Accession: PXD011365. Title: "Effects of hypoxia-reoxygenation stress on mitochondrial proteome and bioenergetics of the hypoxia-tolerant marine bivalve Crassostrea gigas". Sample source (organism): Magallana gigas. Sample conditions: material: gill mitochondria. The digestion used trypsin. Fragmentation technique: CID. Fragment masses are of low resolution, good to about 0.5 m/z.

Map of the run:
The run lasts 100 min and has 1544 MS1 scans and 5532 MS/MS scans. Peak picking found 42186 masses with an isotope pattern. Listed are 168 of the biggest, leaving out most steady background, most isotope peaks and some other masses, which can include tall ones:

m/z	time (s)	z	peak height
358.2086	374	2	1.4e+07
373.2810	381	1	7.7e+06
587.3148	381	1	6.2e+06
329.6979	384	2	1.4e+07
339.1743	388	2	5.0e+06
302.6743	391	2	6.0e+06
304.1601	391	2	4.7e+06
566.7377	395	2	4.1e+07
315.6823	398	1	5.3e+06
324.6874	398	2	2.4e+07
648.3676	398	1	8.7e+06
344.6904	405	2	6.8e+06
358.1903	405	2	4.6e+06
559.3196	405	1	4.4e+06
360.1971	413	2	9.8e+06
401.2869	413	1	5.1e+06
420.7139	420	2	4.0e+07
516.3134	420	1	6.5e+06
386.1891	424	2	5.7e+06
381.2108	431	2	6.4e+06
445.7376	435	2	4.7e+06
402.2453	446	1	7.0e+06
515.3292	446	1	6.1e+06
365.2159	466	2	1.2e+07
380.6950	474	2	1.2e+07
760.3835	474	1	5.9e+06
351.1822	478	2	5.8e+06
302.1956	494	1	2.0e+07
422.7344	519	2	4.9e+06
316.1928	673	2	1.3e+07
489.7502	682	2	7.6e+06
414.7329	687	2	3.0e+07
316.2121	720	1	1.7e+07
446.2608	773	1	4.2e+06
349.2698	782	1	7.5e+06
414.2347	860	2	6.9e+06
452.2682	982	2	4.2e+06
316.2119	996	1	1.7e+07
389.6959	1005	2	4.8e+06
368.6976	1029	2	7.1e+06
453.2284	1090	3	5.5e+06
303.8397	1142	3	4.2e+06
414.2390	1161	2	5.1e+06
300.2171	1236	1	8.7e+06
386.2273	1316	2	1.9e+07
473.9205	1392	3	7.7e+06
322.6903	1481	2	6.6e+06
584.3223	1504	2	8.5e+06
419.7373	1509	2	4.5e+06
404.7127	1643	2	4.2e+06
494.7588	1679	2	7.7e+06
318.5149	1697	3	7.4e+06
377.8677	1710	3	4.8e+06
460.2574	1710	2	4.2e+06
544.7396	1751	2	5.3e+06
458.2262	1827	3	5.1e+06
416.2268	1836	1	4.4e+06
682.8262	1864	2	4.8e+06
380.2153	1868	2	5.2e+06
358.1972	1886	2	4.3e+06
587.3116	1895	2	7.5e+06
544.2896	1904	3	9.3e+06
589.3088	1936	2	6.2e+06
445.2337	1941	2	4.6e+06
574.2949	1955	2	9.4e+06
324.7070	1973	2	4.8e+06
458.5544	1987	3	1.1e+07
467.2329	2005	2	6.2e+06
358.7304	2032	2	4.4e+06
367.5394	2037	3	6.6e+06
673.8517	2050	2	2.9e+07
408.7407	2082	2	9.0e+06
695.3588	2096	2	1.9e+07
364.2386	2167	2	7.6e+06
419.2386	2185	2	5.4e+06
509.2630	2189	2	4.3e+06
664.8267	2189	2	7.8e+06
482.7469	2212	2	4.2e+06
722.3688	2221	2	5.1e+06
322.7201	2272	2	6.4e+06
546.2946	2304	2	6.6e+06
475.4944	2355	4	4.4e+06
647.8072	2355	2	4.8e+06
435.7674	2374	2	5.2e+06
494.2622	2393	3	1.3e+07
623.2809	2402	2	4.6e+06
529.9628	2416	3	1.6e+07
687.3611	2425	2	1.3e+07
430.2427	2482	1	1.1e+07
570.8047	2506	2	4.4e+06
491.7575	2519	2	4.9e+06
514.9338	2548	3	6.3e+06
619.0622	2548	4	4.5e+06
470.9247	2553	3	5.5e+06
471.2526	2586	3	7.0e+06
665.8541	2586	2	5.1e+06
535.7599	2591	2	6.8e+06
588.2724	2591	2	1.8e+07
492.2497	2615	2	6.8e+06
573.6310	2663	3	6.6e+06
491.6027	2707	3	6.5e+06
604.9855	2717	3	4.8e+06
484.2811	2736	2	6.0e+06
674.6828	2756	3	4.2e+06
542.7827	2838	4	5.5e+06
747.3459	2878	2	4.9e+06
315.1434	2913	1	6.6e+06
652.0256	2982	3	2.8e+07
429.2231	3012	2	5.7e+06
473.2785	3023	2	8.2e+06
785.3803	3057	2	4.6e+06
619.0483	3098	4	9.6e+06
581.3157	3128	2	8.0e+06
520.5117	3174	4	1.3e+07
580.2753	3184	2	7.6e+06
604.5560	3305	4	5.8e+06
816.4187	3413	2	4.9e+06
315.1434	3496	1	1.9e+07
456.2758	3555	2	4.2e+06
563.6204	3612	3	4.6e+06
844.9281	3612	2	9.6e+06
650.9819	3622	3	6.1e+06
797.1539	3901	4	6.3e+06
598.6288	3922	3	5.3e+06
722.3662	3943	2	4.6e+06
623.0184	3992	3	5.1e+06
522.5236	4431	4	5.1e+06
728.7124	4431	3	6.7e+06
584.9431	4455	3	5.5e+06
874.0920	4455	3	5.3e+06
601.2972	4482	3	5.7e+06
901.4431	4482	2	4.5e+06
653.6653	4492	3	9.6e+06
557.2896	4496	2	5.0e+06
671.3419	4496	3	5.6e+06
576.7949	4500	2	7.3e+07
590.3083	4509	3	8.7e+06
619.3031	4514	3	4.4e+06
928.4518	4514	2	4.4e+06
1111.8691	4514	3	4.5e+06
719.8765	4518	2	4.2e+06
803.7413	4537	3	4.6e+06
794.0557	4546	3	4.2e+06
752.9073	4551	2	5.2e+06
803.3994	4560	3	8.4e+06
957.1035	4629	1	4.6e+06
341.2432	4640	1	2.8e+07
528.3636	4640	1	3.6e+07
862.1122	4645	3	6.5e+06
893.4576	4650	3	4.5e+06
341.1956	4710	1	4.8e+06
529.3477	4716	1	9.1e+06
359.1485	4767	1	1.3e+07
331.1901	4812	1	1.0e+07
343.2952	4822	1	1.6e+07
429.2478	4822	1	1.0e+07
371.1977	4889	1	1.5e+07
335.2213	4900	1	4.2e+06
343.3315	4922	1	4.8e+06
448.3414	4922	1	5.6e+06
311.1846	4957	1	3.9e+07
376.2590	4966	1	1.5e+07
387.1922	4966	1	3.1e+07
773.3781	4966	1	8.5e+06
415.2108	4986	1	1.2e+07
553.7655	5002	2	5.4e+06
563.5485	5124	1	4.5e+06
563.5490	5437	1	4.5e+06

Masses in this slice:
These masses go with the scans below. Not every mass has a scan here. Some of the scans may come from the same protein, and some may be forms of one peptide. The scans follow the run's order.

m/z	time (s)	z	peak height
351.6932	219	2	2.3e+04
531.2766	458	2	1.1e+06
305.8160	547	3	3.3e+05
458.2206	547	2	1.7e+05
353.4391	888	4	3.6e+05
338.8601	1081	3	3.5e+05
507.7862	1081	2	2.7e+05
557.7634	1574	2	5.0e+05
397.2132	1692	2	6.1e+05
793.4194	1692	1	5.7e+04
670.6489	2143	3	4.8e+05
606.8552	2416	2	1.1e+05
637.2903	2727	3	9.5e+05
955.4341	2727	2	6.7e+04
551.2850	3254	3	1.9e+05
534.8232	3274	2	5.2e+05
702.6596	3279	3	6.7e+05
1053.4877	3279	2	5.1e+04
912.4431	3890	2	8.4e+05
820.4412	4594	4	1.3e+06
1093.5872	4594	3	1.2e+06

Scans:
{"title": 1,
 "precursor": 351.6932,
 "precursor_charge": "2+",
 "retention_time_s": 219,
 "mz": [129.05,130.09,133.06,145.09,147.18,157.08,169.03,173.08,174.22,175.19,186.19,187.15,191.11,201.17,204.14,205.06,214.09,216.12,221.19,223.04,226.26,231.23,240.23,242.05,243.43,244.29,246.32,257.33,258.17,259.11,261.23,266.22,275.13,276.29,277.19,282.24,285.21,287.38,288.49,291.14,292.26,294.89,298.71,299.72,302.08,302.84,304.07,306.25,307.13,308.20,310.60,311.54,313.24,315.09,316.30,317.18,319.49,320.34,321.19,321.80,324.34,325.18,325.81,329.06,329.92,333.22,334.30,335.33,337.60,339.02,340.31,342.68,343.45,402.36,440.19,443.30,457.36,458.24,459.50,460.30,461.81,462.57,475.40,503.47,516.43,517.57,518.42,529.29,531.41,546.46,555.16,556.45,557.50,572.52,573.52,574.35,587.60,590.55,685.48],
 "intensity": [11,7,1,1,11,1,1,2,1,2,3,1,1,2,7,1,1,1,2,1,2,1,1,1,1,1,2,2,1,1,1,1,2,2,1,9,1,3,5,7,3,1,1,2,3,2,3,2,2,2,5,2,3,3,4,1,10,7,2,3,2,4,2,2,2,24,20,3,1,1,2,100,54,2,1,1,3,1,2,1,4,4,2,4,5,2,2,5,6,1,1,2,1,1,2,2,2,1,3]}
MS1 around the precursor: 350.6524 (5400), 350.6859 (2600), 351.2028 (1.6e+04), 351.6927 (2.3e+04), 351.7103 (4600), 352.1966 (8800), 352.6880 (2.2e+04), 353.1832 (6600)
Annotation: nothing assigned
Peptide call: none found

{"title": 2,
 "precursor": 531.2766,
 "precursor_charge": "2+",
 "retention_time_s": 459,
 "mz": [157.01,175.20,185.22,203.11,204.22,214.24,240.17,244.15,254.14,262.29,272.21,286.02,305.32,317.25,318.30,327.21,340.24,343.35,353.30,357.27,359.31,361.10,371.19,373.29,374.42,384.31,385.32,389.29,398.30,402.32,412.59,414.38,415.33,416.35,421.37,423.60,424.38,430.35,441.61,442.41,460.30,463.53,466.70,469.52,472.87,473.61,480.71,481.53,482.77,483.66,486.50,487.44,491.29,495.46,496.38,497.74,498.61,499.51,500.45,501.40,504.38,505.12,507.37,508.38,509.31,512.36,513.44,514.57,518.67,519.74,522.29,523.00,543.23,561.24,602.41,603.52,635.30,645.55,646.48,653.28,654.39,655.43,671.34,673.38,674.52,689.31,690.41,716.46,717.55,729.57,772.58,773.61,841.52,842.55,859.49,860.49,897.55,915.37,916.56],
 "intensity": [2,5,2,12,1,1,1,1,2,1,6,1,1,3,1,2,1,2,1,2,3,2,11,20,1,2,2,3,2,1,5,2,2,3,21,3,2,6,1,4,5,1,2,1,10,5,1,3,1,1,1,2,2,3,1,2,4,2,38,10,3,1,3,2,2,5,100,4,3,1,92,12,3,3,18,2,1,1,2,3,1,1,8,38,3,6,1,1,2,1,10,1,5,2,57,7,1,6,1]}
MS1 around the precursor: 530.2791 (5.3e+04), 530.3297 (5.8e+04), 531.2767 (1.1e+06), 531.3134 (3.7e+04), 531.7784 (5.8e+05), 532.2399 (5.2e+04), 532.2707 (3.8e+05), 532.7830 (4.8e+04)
Annotation: y3 (373.29) | y5 (602.41) | y6 (673.38) | y7 (772.58) | y8 (859.49) | y8++ (430.35) | b2 (203.11) | b4 (389.29) | b5 (460.30) | b6 (561.24) | b7 (689.31) | b9 (915.37) | y8-H2O (841.52) | y8-H2O++ (421.37) | b3-H2O (272.21) | b4-H2O (371.19) | b6-H2O (543.23) | b7-H2O (671.34) | a2 (175.20) | parent-H2O++ (522.29) | y3 13C (374.42) | y5 13C (603.52) | y6 13C (674.52) | b7 13C (690.41) | y7 13C (773.61) | y8-H2O 13C (842.55) | y8 13C (860.49) | b9 13C (916.56)
Peptide call: TTSVATQPEK, 99%

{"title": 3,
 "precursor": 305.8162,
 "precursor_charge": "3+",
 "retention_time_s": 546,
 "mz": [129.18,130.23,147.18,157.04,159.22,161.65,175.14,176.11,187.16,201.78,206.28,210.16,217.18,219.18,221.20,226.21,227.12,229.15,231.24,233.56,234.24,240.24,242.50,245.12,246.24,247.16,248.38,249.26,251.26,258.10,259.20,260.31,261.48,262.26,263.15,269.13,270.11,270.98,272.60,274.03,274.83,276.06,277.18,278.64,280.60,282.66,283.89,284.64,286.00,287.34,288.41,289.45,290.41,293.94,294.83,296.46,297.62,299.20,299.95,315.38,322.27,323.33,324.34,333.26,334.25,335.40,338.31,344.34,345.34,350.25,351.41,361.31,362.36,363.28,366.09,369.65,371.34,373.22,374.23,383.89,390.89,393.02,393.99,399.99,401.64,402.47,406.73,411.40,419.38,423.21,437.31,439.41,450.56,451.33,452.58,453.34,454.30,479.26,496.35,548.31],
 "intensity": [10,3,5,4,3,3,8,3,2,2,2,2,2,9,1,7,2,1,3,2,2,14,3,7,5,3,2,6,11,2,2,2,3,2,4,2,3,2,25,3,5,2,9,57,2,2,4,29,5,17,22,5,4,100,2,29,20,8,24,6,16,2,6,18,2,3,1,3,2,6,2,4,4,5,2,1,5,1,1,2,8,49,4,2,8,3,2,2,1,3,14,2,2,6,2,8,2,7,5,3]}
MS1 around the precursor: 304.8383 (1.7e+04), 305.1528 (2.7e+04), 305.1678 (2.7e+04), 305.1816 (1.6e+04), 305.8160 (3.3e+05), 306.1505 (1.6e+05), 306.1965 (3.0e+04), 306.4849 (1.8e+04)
Annotation: y1 (175.14) | y2 (322.27) | y3 (437.31) | y3++ (219.18) | y5++ (333.26) | b2 (251.26) | b3 (350.25) | b4 (479.26) | b4++ (240.24) | parent-H2O+++ (299.95) | b3 13C (351.41)
Peptide call: IHVEDM(ox)R, 99%

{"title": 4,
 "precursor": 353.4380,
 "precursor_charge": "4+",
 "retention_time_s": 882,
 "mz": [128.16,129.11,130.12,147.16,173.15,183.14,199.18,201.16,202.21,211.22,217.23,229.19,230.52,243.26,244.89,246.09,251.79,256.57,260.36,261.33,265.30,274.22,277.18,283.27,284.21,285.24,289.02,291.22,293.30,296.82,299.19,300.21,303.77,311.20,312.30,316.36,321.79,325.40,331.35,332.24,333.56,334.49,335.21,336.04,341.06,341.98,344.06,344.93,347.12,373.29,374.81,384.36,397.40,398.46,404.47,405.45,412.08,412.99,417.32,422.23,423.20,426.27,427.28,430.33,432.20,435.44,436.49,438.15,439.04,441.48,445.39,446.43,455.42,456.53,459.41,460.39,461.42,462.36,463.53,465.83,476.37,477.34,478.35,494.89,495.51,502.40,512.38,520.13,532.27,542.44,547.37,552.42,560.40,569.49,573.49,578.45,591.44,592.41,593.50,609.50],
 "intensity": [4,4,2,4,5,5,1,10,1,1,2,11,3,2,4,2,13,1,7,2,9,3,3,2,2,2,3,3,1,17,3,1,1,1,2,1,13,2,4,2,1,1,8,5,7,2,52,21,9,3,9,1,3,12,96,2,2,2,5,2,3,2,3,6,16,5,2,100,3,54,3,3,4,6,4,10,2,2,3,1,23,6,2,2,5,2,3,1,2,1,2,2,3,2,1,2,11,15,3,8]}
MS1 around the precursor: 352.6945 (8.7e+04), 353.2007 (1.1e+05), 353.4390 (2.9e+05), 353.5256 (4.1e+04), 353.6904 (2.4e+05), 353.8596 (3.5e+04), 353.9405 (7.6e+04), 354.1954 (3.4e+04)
Annotation: y1 (147.16) | y11+++ (404.47) | b2 (201.16)
Peptide call: EAM(ox)GFGISVKVEK, 25%

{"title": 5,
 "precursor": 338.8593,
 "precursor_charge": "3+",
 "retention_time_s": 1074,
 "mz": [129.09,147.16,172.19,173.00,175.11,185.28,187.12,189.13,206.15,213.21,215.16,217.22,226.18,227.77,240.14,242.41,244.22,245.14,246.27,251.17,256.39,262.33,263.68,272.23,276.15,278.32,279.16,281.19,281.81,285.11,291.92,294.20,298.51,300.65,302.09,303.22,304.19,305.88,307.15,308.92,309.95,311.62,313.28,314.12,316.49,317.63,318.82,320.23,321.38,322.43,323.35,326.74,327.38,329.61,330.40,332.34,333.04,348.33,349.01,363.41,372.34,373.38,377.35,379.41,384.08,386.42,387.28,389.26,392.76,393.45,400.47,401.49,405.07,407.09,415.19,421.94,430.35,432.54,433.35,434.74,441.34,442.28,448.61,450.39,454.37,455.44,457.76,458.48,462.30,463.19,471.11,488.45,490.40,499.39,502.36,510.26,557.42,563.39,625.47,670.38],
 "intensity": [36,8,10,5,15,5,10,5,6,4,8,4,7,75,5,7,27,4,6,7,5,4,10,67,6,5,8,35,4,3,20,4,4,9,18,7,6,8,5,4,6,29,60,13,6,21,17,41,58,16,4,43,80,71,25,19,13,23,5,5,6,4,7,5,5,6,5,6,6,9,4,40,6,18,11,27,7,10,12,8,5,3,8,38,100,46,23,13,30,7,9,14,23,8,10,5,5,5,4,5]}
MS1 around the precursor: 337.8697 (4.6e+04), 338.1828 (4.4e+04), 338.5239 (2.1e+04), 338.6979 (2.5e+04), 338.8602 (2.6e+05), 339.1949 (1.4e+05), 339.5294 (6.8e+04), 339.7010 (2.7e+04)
Annotation: y1 (147.16) | y2 (244.22) | y4 (454.37) | y4++ (227.77) | y5++ (291.92) | y6++ (348.33) | y7++ (421.94) | y8++ (450.39) | b3 (320.23) | b4 (433.35) | b5++ (281.19) | b6++ (329.61) | y1-H2O (129.09) | b3-H2O (302.09) | parent-H2O+++ (333.04)
Peptide call: DGM(ox)IKPLPK, 99%

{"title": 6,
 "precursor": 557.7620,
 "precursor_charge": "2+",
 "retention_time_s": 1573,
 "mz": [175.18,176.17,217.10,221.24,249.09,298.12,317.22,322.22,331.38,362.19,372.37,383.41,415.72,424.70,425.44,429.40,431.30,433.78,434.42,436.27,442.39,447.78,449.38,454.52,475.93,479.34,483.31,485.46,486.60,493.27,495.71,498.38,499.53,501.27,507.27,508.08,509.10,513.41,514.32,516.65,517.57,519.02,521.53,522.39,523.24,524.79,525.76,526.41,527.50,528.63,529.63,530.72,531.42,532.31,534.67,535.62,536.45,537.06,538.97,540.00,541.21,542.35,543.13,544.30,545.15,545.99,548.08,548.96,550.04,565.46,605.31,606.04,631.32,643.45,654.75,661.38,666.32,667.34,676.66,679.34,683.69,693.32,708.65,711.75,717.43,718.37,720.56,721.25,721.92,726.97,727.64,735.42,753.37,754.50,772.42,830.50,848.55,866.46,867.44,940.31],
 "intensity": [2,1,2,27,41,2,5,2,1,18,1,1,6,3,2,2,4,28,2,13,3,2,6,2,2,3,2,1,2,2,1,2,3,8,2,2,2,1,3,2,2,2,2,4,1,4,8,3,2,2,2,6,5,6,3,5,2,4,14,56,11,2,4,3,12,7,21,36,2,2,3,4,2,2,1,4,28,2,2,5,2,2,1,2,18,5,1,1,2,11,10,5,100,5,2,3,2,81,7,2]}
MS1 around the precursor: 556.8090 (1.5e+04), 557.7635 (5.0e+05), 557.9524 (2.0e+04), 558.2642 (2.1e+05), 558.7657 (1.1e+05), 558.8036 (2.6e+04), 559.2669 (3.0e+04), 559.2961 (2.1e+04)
Annotation: y3 (436.27) | y5 (666.32) | y6 (753.37) | y7 (866.46) | y7++ (433.78) | b2 (249.09) | b3 (362.19) | b4 (449.38) | b6 (679.34) | y6-H2O (735.42) | b4-H2O (431.30) | b5-H2O (532.31) | b6-H2O (661.38) | a2 (221.24) | parent-H2O++ (548.96) | y5 13C (667.34) | y6 13C (754.50) | y7 13C (867.44)
Peptide call: TFISTENM(ox)R, 99%

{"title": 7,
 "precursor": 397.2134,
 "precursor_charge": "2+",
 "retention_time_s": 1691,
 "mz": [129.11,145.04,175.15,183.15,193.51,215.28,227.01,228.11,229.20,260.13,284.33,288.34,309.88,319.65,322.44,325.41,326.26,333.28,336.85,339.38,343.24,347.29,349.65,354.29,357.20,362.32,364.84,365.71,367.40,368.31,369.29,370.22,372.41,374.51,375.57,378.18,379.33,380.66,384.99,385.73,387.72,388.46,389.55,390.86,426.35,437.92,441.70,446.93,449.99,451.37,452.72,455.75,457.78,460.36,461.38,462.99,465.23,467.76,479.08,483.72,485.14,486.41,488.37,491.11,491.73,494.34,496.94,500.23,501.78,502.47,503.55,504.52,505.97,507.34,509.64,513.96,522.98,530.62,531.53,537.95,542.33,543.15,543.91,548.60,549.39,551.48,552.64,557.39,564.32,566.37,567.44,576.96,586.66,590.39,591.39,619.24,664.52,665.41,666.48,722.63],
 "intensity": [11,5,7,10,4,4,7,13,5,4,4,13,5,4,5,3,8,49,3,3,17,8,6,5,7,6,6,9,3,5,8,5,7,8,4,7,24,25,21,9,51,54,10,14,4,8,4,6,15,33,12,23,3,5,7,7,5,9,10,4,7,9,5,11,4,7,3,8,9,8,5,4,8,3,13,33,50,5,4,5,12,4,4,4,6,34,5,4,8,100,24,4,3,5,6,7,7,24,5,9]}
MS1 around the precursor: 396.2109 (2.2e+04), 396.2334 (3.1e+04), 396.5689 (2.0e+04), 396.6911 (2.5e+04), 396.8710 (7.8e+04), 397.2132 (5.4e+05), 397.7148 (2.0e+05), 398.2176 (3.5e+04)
Annotation: y1 (175.15) | y2 (288.34) | y3 (451.37) | y4 (566.37) | y5 (665.41) | y5++ (333.28) | b2 (129.11) | b3 (228.11) | b4 (343.24) | b5-H2O (488.37) | parent-H2O++ (388.46) | y4 13C (567.44) | y5 13C (666.48)
Peptide call: AGVDYIR, 99%

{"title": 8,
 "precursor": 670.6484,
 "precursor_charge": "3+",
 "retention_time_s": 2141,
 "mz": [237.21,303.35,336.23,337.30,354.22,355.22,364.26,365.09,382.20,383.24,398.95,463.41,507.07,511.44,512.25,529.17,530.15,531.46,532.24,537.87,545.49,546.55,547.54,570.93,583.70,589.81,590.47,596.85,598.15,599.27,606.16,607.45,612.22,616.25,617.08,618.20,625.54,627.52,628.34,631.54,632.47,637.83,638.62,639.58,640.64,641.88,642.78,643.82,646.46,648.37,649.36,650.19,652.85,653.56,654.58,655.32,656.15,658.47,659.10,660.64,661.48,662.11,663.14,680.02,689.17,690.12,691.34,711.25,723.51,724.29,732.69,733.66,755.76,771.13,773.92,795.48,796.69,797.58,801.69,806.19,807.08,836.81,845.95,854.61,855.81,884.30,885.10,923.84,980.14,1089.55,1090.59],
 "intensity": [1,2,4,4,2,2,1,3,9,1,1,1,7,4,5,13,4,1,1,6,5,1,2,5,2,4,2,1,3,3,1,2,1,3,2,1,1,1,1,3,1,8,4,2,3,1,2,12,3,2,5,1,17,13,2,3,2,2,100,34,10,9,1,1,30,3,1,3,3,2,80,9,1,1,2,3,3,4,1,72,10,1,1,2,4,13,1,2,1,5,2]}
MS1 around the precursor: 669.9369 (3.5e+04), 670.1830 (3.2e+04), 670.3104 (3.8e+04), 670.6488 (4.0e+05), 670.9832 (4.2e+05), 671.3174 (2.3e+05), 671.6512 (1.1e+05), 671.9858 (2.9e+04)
Annotation: y2 (303.35) | y4 (545.49) | y5 (659.10) | y11++ (660.64) | y12++ (689.17) | y13++ (732.69) | y14++ (806.19) | y16++ (884.30) | b4-H2O (382.20) | b5-H2O (529.17) | b6-H2O (616.25) | b4-H2O 13C (383.24) | y4 13C (546.55)
Peptide call: ENGVM(ox)SGPPLSEHNLEQR, 99%

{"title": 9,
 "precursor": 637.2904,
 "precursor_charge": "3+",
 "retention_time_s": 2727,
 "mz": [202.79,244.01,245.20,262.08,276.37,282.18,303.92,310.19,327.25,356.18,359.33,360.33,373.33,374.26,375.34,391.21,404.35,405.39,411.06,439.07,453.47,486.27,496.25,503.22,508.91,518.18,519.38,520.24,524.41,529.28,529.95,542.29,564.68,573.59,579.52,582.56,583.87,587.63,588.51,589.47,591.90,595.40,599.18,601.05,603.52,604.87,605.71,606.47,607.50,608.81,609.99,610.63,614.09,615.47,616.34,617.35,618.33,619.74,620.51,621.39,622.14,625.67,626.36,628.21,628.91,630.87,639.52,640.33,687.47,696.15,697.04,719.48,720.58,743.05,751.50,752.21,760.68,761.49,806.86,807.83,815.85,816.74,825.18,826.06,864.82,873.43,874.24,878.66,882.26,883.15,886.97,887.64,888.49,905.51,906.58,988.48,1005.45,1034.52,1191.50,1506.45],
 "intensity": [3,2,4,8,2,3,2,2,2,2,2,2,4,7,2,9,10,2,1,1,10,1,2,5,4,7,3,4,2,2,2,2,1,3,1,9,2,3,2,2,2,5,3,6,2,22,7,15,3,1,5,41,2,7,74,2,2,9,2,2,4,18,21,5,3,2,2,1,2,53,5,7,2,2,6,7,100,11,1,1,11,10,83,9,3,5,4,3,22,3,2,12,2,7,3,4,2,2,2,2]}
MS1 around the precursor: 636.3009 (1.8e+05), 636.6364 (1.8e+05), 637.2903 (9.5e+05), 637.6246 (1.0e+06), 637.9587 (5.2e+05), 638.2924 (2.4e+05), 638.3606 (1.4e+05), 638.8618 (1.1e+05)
Annotation: y3 (404.35) | y3++ (202.79) | y5 (606.47) | y5++ (303.92) | y6 (719.48) | y7 (905.51) | y7++ (453.47) | y9++ (582.56) | y10++ (639.52) | y11++ (696.15) | y12++ (760.68) | y13++ (825.18) | y14++ (882.26) | b2 (262.08) | b3 (391.21) | b4 (520.24) | b8 (1005.45) | b9 (1191.50) | b2-NH3 (245.20) | b5-NH3 (616.34) | y3 13C (405.39) | y5 13C (607.50) | b5-NH3 13C (617.35) | y6 13C (720.58) | y7 13C (906.58)
Peptide call: M(ox)NEEINEEWISDKTR, 99%

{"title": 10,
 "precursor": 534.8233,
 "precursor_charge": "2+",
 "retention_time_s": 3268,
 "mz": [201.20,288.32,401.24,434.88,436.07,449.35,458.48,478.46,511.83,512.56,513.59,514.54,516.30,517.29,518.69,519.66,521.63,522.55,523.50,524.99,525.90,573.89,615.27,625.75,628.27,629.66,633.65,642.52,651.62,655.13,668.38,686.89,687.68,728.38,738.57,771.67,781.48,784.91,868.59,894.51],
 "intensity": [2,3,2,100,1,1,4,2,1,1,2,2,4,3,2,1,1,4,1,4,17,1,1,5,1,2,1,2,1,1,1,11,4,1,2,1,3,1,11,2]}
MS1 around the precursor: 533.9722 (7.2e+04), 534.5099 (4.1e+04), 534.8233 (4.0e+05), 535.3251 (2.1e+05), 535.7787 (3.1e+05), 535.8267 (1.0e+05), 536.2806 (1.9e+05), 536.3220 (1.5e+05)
Annotation: y2 (288.32) | y7 (868.59) | y7++ (434.88) | y8++ (478.46) | b7 (781.48) | b8 (894.51) | parent-H2O++ (525.90)
Peptide call: LSPEQILIR, 99%

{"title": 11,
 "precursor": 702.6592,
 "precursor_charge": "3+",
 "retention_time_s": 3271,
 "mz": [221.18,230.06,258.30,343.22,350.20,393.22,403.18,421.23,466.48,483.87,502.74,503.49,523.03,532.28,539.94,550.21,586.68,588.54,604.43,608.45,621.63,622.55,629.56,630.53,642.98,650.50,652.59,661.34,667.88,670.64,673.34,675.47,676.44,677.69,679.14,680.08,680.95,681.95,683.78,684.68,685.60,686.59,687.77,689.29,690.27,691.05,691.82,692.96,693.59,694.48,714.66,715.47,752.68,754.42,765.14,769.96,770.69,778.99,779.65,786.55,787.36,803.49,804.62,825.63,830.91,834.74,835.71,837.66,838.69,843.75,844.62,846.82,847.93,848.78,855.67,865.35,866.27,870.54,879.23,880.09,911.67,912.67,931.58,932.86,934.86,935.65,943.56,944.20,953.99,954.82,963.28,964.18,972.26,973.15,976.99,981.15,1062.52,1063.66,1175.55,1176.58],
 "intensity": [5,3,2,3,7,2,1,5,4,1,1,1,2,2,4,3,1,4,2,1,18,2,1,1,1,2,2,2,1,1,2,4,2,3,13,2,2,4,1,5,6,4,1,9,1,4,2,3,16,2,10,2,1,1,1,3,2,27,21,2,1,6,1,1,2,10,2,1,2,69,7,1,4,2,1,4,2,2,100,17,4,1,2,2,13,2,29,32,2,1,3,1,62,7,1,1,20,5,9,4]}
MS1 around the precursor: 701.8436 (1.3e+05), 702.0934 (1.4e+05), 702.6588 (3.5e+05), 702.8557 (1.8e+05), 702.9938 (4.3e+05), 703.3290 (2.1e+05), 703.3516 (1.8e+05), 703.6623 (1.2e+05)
Annotation: y5 (604.43) | y6 (675.47) | y7 (803.49) | y9++ (539.94) | y10++ (621.63) | y11++ (679.14) | y12++ (714.66) | y13++ (778.99) | y14++ (843.75) | y15++ (879.23) | y16++ (943.56) | y17++ (972.26) | b2 (221.18) | b3 (350.20) | b4 (421.23) | b5 (550.21) | b8 (865.35) | b10 (1175.55) | y3-H2O (343.22) | y14-H2O++ (834.74) | y7 13C (804.62) | b8 13C (866.27) | b10 13C (1176.58)
Peptide call: YGEAEEAN(deam)YFKQANELTK, 98%

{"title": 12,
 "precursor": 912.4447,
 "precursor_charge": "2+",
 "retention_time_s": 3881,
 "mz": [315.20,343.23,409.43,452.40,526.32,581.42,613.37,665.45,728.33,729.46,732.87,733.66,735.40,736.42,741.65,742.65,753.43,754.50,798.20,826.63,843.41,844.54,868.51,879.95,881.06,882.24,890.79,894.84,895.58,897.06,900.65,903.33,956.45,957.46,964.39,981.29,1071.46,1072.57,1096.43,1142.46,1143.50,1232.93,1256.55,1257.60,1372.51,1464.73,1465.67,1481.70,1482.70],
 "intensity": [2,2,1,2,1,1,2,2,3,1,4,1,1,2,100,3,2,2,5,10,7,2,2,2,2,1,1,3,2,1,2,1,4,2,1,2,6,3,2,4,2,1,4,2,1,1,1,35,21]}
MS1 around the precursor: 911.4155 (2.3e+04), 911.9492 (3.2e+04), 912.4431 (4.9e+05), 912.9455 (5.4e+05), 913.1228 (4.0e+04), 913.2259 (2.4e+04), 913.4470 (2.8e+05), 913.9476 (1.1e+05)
Annotation: y6 (728.33) | y7 (843.41) | y8 (956.45) | y9 (1071.46) | y10 (1142.46) | y11 (1256.55) | y13 (1481.70) | y13++ (741.65) | y15++ (826.63) | b4 (343.23) | b8 (753.43) | b11 (1096.43) | b8-H2O (735.40) | b8-NH3 (736.42) | a4 (315.20) | y6 13C (729.46) | y7 13C (844.54) | y8 13C (957.46) | y9 13C (1072.57) | y10 13C (1143.50) | y11 13C (1257.60) | y13 13C (1482.70)
Peptide call: TAGLPQNADIDFESFAK, 99%

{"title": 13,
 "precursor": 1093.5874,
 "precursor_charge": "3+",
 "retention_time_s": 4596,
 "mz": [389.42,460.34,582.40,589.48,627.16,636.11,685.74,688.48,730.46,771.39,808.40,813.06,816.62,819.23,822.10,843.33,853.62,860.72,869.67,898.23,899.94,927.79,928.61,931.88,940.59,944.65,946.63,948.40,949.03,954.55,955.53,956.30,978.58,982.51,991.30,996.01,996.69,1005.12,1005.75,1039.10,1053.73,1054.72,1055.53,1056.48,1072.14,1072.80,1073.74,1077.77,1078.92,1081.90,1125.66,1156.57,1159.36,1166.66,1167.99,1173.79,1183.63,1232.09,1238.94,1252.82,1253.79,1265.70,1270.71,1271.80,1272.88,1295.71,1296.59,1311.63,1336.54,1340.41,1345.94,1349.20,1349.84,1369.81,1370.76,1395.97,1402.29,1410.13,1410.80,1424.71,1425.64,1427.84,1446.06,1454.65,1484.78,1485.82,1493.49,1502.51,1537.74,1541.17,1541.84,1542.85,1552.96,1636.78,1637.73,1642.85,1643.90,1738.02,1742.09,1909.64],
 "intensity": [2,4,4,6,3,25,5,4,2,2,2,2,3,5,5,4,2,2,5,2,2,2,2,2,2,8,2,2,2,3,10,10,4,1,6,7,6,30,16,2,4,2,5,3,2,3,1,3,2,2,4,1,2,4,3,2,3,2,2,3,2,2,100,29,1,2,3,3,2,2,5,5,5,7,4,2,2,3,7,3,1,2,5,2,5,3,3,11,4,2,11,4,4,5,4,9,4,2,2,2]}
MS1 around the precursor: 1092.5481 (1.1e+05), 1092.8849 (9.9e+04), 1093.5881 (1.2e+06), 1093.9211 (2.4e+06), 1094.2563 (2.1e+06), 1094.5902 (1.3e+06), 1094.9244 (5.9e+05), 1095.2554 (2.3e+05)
Annotation: y4 (460.34) | y5 (589.48) | y6 (688.48) | y7 (816.62) | y8 (944.65) | y10 (1173.79) | y11 (1270.71) | y11++ (636.11) | y12 (1369.81) | y13 (1484.78) | y14 (1541.84) | y15 (1642.85) | y15++ (822.10) | y16 (1742.09) | y19++ (1077.77) | y24++ (1349.20) | b6 (582.40) | b10 (978.58) | b11 (1125.66) | b12 (1311.63) | b13 (1424.71) | b15++ (819.23) | b16 (1738.02) | b16++ (869.67) | b17++ (898.23) | b18++ (955.53) | b19++ (1005.12) | b20++ (1053.73) | b23++ (1232.09) | b25++ (1345.94) | b28++ (1502.51) | b29++ (1552.96) | y11 13C (1271.80) | y12 13C (1370.76) | b13 13C (1425.64) | y13 13C (1485.82) | y14 13C (1542.85) | y15 13C (1643.90)
Peptide call: GGKEPLPEGLFWLLVTGDVPTQQQVEAITR, 99%

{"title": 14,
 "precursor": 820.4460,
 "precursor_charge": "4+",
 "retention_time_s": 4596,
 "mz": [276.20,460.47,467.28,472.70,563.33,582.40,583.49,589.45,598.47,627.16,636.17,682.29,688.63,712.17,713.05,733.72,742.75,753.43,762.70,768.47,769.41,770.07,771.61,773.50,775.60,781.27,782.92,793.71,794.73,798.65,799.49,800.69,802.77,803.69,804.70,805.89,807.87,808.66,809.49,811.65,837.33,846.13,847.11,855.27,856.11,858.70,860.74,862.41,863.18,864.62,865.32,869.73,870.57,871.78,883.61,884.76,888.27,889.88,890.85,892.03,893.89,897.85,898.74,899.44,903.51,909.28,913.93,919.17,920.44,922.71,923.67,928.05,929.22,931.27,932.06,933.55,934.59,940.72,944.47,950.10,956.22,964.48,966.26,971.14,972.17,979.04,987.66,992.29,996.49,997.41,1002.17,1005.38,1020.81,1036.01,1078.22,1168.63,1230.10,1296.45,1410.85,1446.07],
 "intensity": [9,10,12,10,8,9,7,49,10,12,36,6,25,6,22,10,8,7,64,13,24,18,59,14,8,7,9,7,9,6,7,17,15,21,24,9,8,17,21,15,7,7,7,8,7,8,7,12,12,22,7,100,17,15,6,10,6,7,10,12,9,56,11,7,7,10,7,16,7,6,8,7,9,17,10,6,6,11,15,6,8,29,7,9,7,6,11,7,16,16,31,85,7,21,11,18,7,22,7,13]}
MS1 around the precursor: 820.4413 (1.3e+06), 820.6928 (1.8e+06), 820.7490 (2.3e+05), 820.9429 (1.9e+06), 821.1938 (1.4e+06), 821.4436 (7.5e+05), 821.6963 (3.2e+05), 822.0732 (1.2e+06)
Same neutral mass as scan 13, at another charge and at about the same time. Shared peaks include scan 13's b6, b16++, b19++, y4, y5, y6, y8 and y11++.
Annotation: y2 (276.20) | y4 (460.47) | y5 (589.45) | y6 (688.63) | y8 (944.47) | y11++ (636.17) | y14++ (771.61) | b6 (582.40) | b8 (808.66) | b13++ (713.05) | b16++ (869.73) | b19++ (1005.38) | b24++ (1296.45) | y7-H2O (798.65) | b16-H2O++ (860.74)
Peptide call: GGKEPLPEGLFWLLVTGDVPTQQQVEAITR, 90%

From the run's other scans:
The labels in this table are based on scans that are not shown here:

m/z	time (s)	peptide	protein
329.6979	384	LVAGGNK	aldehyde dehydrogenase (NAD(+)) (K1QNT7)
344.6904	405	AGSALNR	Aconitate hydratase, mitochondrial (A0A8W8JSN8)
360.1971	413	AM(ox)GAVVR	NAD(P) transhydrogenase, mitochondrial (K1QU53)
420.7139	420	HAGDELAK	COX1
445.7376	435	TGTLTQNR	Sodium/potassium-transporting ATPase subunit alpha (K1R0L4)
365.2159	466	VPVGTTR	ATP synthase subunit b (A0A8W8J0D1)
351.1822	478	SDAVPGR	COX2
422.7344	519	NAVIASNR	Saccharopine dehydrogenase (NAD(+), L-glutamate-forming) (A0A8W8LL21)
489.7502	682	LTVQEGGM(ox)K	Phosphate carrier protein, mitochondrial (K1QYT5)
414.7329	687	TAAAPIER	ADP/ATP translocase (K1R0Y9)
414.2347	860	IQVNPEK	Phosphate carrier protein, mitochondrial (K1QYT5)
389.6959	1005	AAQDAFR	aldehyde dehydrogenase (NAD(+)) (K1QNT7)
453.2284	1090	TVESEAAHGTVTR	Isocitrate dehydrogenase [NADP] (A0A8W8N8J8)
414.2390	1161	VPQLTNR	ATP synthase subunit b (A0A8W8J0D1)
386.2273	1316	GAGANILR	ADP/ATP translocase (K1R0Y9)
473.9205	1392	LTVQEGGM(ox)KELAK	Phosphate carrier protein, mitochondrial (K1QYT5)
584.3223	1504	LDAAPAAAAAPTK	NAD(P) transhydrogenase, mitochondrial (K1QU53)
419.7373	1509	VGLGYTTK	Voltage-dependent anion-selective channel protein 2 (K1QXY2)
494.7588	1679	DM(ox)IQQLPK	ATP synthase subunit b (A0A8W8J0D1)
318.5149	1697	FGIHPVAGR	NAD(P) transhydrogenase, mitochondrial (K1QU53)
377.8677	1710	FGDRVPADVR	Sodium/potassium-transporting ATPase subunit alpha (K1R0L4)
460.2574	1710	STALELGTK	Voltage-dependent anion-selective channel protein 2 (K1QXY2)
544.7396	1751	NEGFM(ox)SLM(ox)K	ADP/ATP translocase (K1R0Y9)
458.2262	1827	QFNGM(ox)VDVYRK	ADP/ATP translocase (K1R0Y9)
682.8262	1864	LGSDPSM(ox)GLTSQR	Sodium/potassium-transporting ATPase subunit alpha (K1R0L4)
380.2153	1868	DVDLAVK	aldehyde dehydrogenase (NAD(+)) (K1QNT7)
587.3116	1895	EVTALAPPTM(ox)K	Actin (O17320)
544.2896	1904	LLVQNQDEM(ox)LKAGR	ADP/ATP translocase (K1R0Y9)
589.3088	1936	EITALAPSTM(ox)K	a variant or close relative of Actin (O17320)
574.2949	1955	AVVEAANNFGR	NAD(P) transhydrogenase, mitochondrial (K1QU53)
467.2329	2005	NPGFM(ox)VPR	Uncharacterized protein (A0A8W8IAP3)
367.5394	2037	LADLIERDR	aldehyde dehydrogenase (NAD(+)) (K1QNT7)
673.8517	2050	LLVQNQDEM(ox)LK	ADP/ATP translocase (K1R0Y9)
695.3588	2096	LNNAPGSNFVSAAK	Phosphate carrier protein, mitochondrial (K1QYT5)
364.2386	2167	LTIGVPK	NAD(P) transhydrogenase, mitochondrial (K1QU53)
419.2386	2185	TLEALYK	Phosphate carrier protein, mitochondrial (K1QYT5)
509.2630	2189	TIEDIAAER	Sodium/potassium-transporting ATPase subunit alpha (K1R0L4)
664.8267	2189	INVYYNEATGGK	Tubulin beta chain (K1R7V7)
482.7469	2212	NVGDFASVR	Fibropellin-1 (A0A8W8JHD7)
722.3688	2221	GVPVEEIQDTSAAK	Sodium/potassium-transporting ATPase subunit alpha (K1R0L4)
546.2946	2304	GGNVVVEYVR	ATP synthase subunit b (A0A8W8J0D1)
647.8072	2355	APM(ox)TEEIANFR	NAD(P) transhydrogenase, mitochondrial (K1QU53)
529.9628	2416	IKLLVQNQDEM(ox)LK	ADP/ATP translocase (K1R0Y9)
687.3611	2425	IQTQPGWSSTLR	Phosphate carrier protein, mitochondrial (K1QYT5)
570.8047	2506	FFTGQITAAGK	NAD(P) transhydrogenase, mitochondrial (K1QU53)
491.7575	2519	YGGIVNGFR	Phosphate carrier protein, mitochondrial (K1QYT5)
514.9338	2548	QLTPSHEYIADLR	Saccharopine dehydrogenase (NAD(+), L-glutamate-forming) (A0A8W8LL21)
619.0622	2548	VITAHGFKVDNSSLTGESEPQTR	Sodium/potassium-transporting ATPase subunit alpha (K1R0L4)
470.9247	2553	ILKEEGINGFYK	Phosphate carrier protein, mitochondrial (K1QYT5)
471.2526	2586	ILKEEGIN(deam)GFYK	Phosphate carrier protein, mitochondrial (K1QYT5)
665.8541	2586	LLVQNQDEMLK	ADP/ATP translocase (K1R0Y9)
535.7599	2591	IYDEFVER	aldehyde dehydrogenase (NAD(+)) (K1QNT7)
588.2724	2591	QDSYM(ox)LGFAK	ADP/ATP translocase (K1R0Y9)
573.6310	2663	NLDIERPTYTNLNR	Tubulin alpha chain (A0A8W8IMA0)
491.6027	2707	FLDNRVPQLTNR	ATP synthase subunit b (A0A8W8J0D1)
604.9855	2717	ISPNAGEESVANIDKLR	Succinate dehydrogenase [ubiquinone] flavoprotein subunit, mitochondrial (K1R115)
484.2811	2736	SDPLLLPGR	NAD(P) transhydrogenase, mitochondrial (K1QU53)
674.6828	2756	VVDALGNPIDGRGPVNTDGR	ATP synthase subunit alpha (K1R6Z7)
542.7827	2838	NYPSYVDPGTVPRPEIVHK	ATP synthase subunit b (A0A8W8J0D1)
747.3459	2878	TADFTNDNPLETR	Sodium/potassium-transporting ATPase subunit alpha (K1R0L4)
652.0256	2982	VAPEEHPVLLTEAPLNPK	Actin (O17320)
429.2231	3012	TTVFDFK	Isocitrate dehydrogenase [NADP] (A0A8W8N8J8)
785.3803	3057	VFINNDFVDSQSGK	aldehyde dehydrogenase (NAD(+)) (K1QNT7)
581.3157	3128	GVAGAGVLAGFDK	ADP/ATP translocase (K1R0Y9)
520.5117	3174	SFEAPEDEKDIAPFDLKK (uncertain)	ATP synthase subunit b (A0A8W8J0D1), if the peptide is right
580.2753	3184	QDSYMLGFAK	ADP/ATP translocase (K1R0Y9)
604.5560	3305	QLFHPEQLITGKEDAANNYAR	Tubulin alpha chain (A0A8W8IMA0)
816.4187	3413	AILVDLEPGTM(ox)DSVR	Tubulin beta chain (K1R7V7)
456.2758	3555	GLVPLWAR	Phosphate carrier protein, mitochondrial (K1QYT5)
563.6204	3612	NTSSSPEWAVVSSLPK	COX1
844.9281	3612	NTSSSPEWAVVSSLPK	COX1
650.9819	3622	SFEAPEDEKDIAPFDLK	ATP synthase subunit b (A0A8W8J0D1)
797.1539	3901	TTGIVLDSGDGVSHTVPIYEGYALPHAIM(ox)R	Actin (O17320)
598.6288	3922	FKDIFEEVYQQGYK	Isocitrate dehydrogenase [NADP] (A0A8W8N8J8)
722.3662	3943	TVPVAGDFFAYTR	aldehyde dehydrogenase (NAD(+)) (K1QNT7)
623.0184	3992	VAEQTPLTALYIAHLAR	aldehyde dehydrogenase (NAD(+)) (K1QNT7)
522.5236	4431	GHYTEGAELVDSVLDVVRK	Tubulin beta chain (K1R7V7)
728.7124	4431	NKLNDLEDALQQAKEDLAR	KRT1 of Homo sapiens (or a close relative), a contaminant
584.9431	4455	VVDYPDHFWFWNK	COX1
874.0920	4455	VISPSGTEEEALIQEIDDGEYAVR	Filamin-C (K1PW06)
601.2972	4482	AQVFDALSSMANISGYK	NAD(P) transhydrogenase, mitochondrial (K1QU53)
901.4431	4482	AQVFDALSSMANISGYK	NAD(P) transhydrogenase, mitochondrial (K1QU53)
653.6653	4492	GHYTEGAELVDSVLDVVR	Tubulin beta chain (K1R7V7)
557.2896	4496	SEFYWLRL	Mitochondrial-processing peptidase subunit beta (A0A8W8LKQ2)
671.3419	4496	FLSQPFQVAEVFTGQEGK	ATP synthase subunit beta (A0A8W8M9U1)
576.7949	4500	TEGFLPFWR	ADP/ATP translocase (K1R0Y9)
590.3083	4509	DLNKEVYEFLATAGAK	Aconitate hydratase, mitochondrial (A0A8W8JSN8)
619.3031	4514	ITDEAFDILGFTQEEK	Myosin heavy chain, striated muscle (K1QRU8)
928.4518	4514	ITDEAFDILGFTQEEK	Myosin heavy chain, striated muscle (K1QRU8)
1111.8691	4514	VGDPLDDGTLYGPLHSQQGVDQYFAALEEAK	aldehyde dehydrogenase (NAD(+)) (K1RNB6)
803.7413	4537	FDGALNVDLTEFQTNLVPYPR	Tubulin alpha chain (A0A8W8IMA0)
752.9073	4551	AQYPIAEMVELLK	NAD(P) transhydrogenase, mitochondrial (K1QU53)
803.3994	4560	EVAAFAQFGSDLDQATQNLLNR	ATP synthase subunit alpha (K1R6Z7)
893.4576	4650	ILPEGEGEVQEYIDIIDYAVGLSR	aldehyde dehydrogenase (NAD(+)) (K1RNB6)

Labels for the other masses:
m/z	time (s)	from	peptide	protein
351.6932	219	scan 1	not assigned	-
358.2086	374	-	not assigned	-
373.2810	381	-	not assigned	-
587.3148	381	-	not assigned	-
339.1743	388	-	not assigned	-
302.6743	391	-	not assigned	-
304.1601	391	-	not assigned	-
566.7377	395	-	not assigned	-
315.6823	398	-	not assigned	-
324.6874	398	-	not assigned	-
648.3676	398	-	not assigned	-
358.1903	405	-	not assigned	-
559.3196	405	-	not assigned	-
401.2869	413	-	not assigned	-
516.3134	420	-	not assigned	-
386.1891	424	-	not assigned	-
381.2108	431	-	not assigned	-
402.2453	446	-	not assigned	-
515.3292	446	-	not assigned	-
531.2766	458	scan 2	TTSVATQPEK	NADH-ubiquinone oxidoreductase 75 kDa subunit, mitochondrial (A0A8W8M7J7)
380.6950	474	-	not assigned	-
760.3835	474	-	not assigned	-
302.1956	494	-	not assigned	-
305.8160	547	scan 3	IHVEDM(ox)R	NAD(P)H oxidase (H2O2-forming) (A0A8W8I9Z0)
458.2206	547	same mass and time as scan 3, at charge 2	IHVEDM(ox)R	NAD(P)H oxidase (H2O2-forming) (A0A8W8I9Z0)
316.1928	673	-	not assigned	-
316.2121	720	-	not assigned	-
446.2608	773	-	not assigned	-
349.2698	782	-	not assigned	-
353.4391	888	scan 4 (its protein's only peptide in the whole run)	EAM(ox)GFGISVKVEK (only a guess)	SOCS box domain-containing protein (A0A8W8K576), if the peptide is right (rests on one peptide)
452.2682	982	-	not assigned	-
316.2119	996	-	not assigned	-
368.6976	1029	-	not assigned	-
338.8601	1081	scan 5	DGM(ox)IKPLPK	phosphoenolpyruvate carboxykinase (GTP) (A0A8W8KGD5)
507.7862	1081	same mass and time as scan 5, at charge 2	DGM(ox)IKPLPK	phosphoenolpyruvate carboxykinase (GTP) (A0A8W8KGD5)
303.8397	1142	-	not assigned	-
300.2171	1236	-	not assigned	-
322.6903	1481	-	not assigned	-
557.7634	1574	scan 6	TFISTENM(ox)R	phosphoenolpyruvate carboxykinase (GTP) (A0A8W8KGD5)
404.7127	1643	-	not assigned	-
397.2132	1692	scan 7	AGVDYIR	NADH-ubiquinone oxidoreductase 75 kDa subunit, mitochondrial (A0A8W8M7J7)
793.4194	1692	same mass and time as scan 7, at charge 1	AGVDYIR	NADH-ubiquinone oxidoreductase 75 kDa subunit, mitochondrial (A0A8W8M7J7)
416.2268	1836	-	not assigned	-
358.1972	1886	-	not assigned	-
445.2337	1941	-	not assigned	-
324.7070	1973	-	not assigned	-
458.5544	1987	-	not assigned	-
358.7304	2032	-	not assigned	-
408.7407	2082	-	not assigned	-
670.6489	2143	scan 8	ENGVM(ox)SGPPLSEHNLEQR	Plastin-3 (K1R2D6)
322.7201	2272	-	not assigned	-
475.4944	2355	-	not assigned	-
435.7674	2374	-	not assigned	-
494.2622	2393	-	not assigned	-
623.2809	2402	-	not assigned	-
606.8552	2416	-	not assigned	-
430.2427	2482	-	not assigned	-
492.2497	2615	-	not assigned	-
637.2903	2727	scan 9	M(ox)NEEINEEWISDKTR	NADH-ubiquinone oxidoreductase 75 kDa subunit, mitochondrial (A0A8W8M7J7)
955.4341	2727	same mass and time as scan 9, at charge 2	M(ox)NEEINEEWISDKTR	NADH-ubiquinone oxidoreductase 75 kDa subunit, mitochondrial (A0A8W8M7J7)
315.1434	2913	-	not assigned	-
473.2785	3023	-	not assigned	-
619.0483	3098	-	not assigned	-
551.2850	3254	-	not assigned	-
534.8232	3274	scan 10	LSPEQILIR	Plastin-3 (K1R2D6)
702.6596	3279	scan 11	YGEAEEAN(deam)YFKQANELTK	NADH-ubiquinone oxidoreductase 75 kDa subunit, mitochondrial (A0A8W8M7J7)
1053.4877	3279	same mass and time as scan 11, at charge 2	YGEAEEAN(deam)YFKQANELTK	NADH-ubiquinone oxidoreductase 75 kDa subunit, mitochondrial (A0A8W8M7J7)
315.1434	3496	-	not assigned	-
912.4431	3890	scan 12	TAGLPQNADIDFESFAK	NAD(P)H oxidase (H2O2-forming) (A0A8W8I9Z0)
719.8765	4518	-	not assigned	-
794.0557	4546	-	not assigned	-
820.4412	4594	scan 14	GGKEPLPEGLFWLLVTGDVPTQQQVEAITR	Citrate synthase (A0A8W8MUL8)
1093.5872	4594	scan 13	GGKEPLPEGLFWLLVTGDVPTQQQVEAITR	Citrate synthase (A0A8W8MUL8)
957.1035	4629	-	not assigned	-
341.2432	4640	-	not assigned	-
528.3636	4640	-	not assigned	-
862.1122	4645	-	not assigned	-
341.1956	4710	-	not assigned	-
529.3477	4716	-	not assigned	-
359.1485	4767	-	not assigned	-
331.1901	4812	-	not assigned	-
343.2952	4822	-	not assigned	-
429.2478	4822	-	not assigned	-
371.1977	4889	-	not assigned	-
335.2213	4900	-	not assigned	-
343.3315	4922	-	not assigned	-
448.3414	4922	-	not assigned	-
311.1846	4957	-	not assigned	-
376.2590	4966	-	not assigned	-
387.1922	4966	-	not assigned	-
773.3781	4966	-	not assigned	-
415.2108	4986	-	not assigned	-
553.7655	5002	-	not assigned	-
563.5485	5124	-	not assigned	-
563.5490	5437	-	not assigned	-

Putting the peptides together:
- Scans 2, 7, 9 and 11: 4 peptides of NADH-ubiquinone oxidoreductase 75 kDa subunit, mitochondrial (A0A8W8M7J7, Magallana gigas). These scans cover residues 24-33, 283-297, 538-544 and 662-679 of its 729 residues.
- Scans 3 and 12: 2 peptides of NAD(P)H oxidase (H2O2-forming) (A0A8W8I9Z0, Magallana gigas). These scans cover residues 719-725 and 957-973 of its 1573 residues.
- Scans 5 and 6: 2 peptides of phosphoenolpyruvate carboxykinase (GTP) (A0A8W8KGD5, Magallana gigas). These scans cover residues 98-106 and 127-135 of its 660 residues.
- Scans 8 and 10: 2 peptides of Plastin-3 (CGI_10020447, K1R2D6, Magallana gigas). These scans cover residues 162-170 and 209-226 of its 706 residues.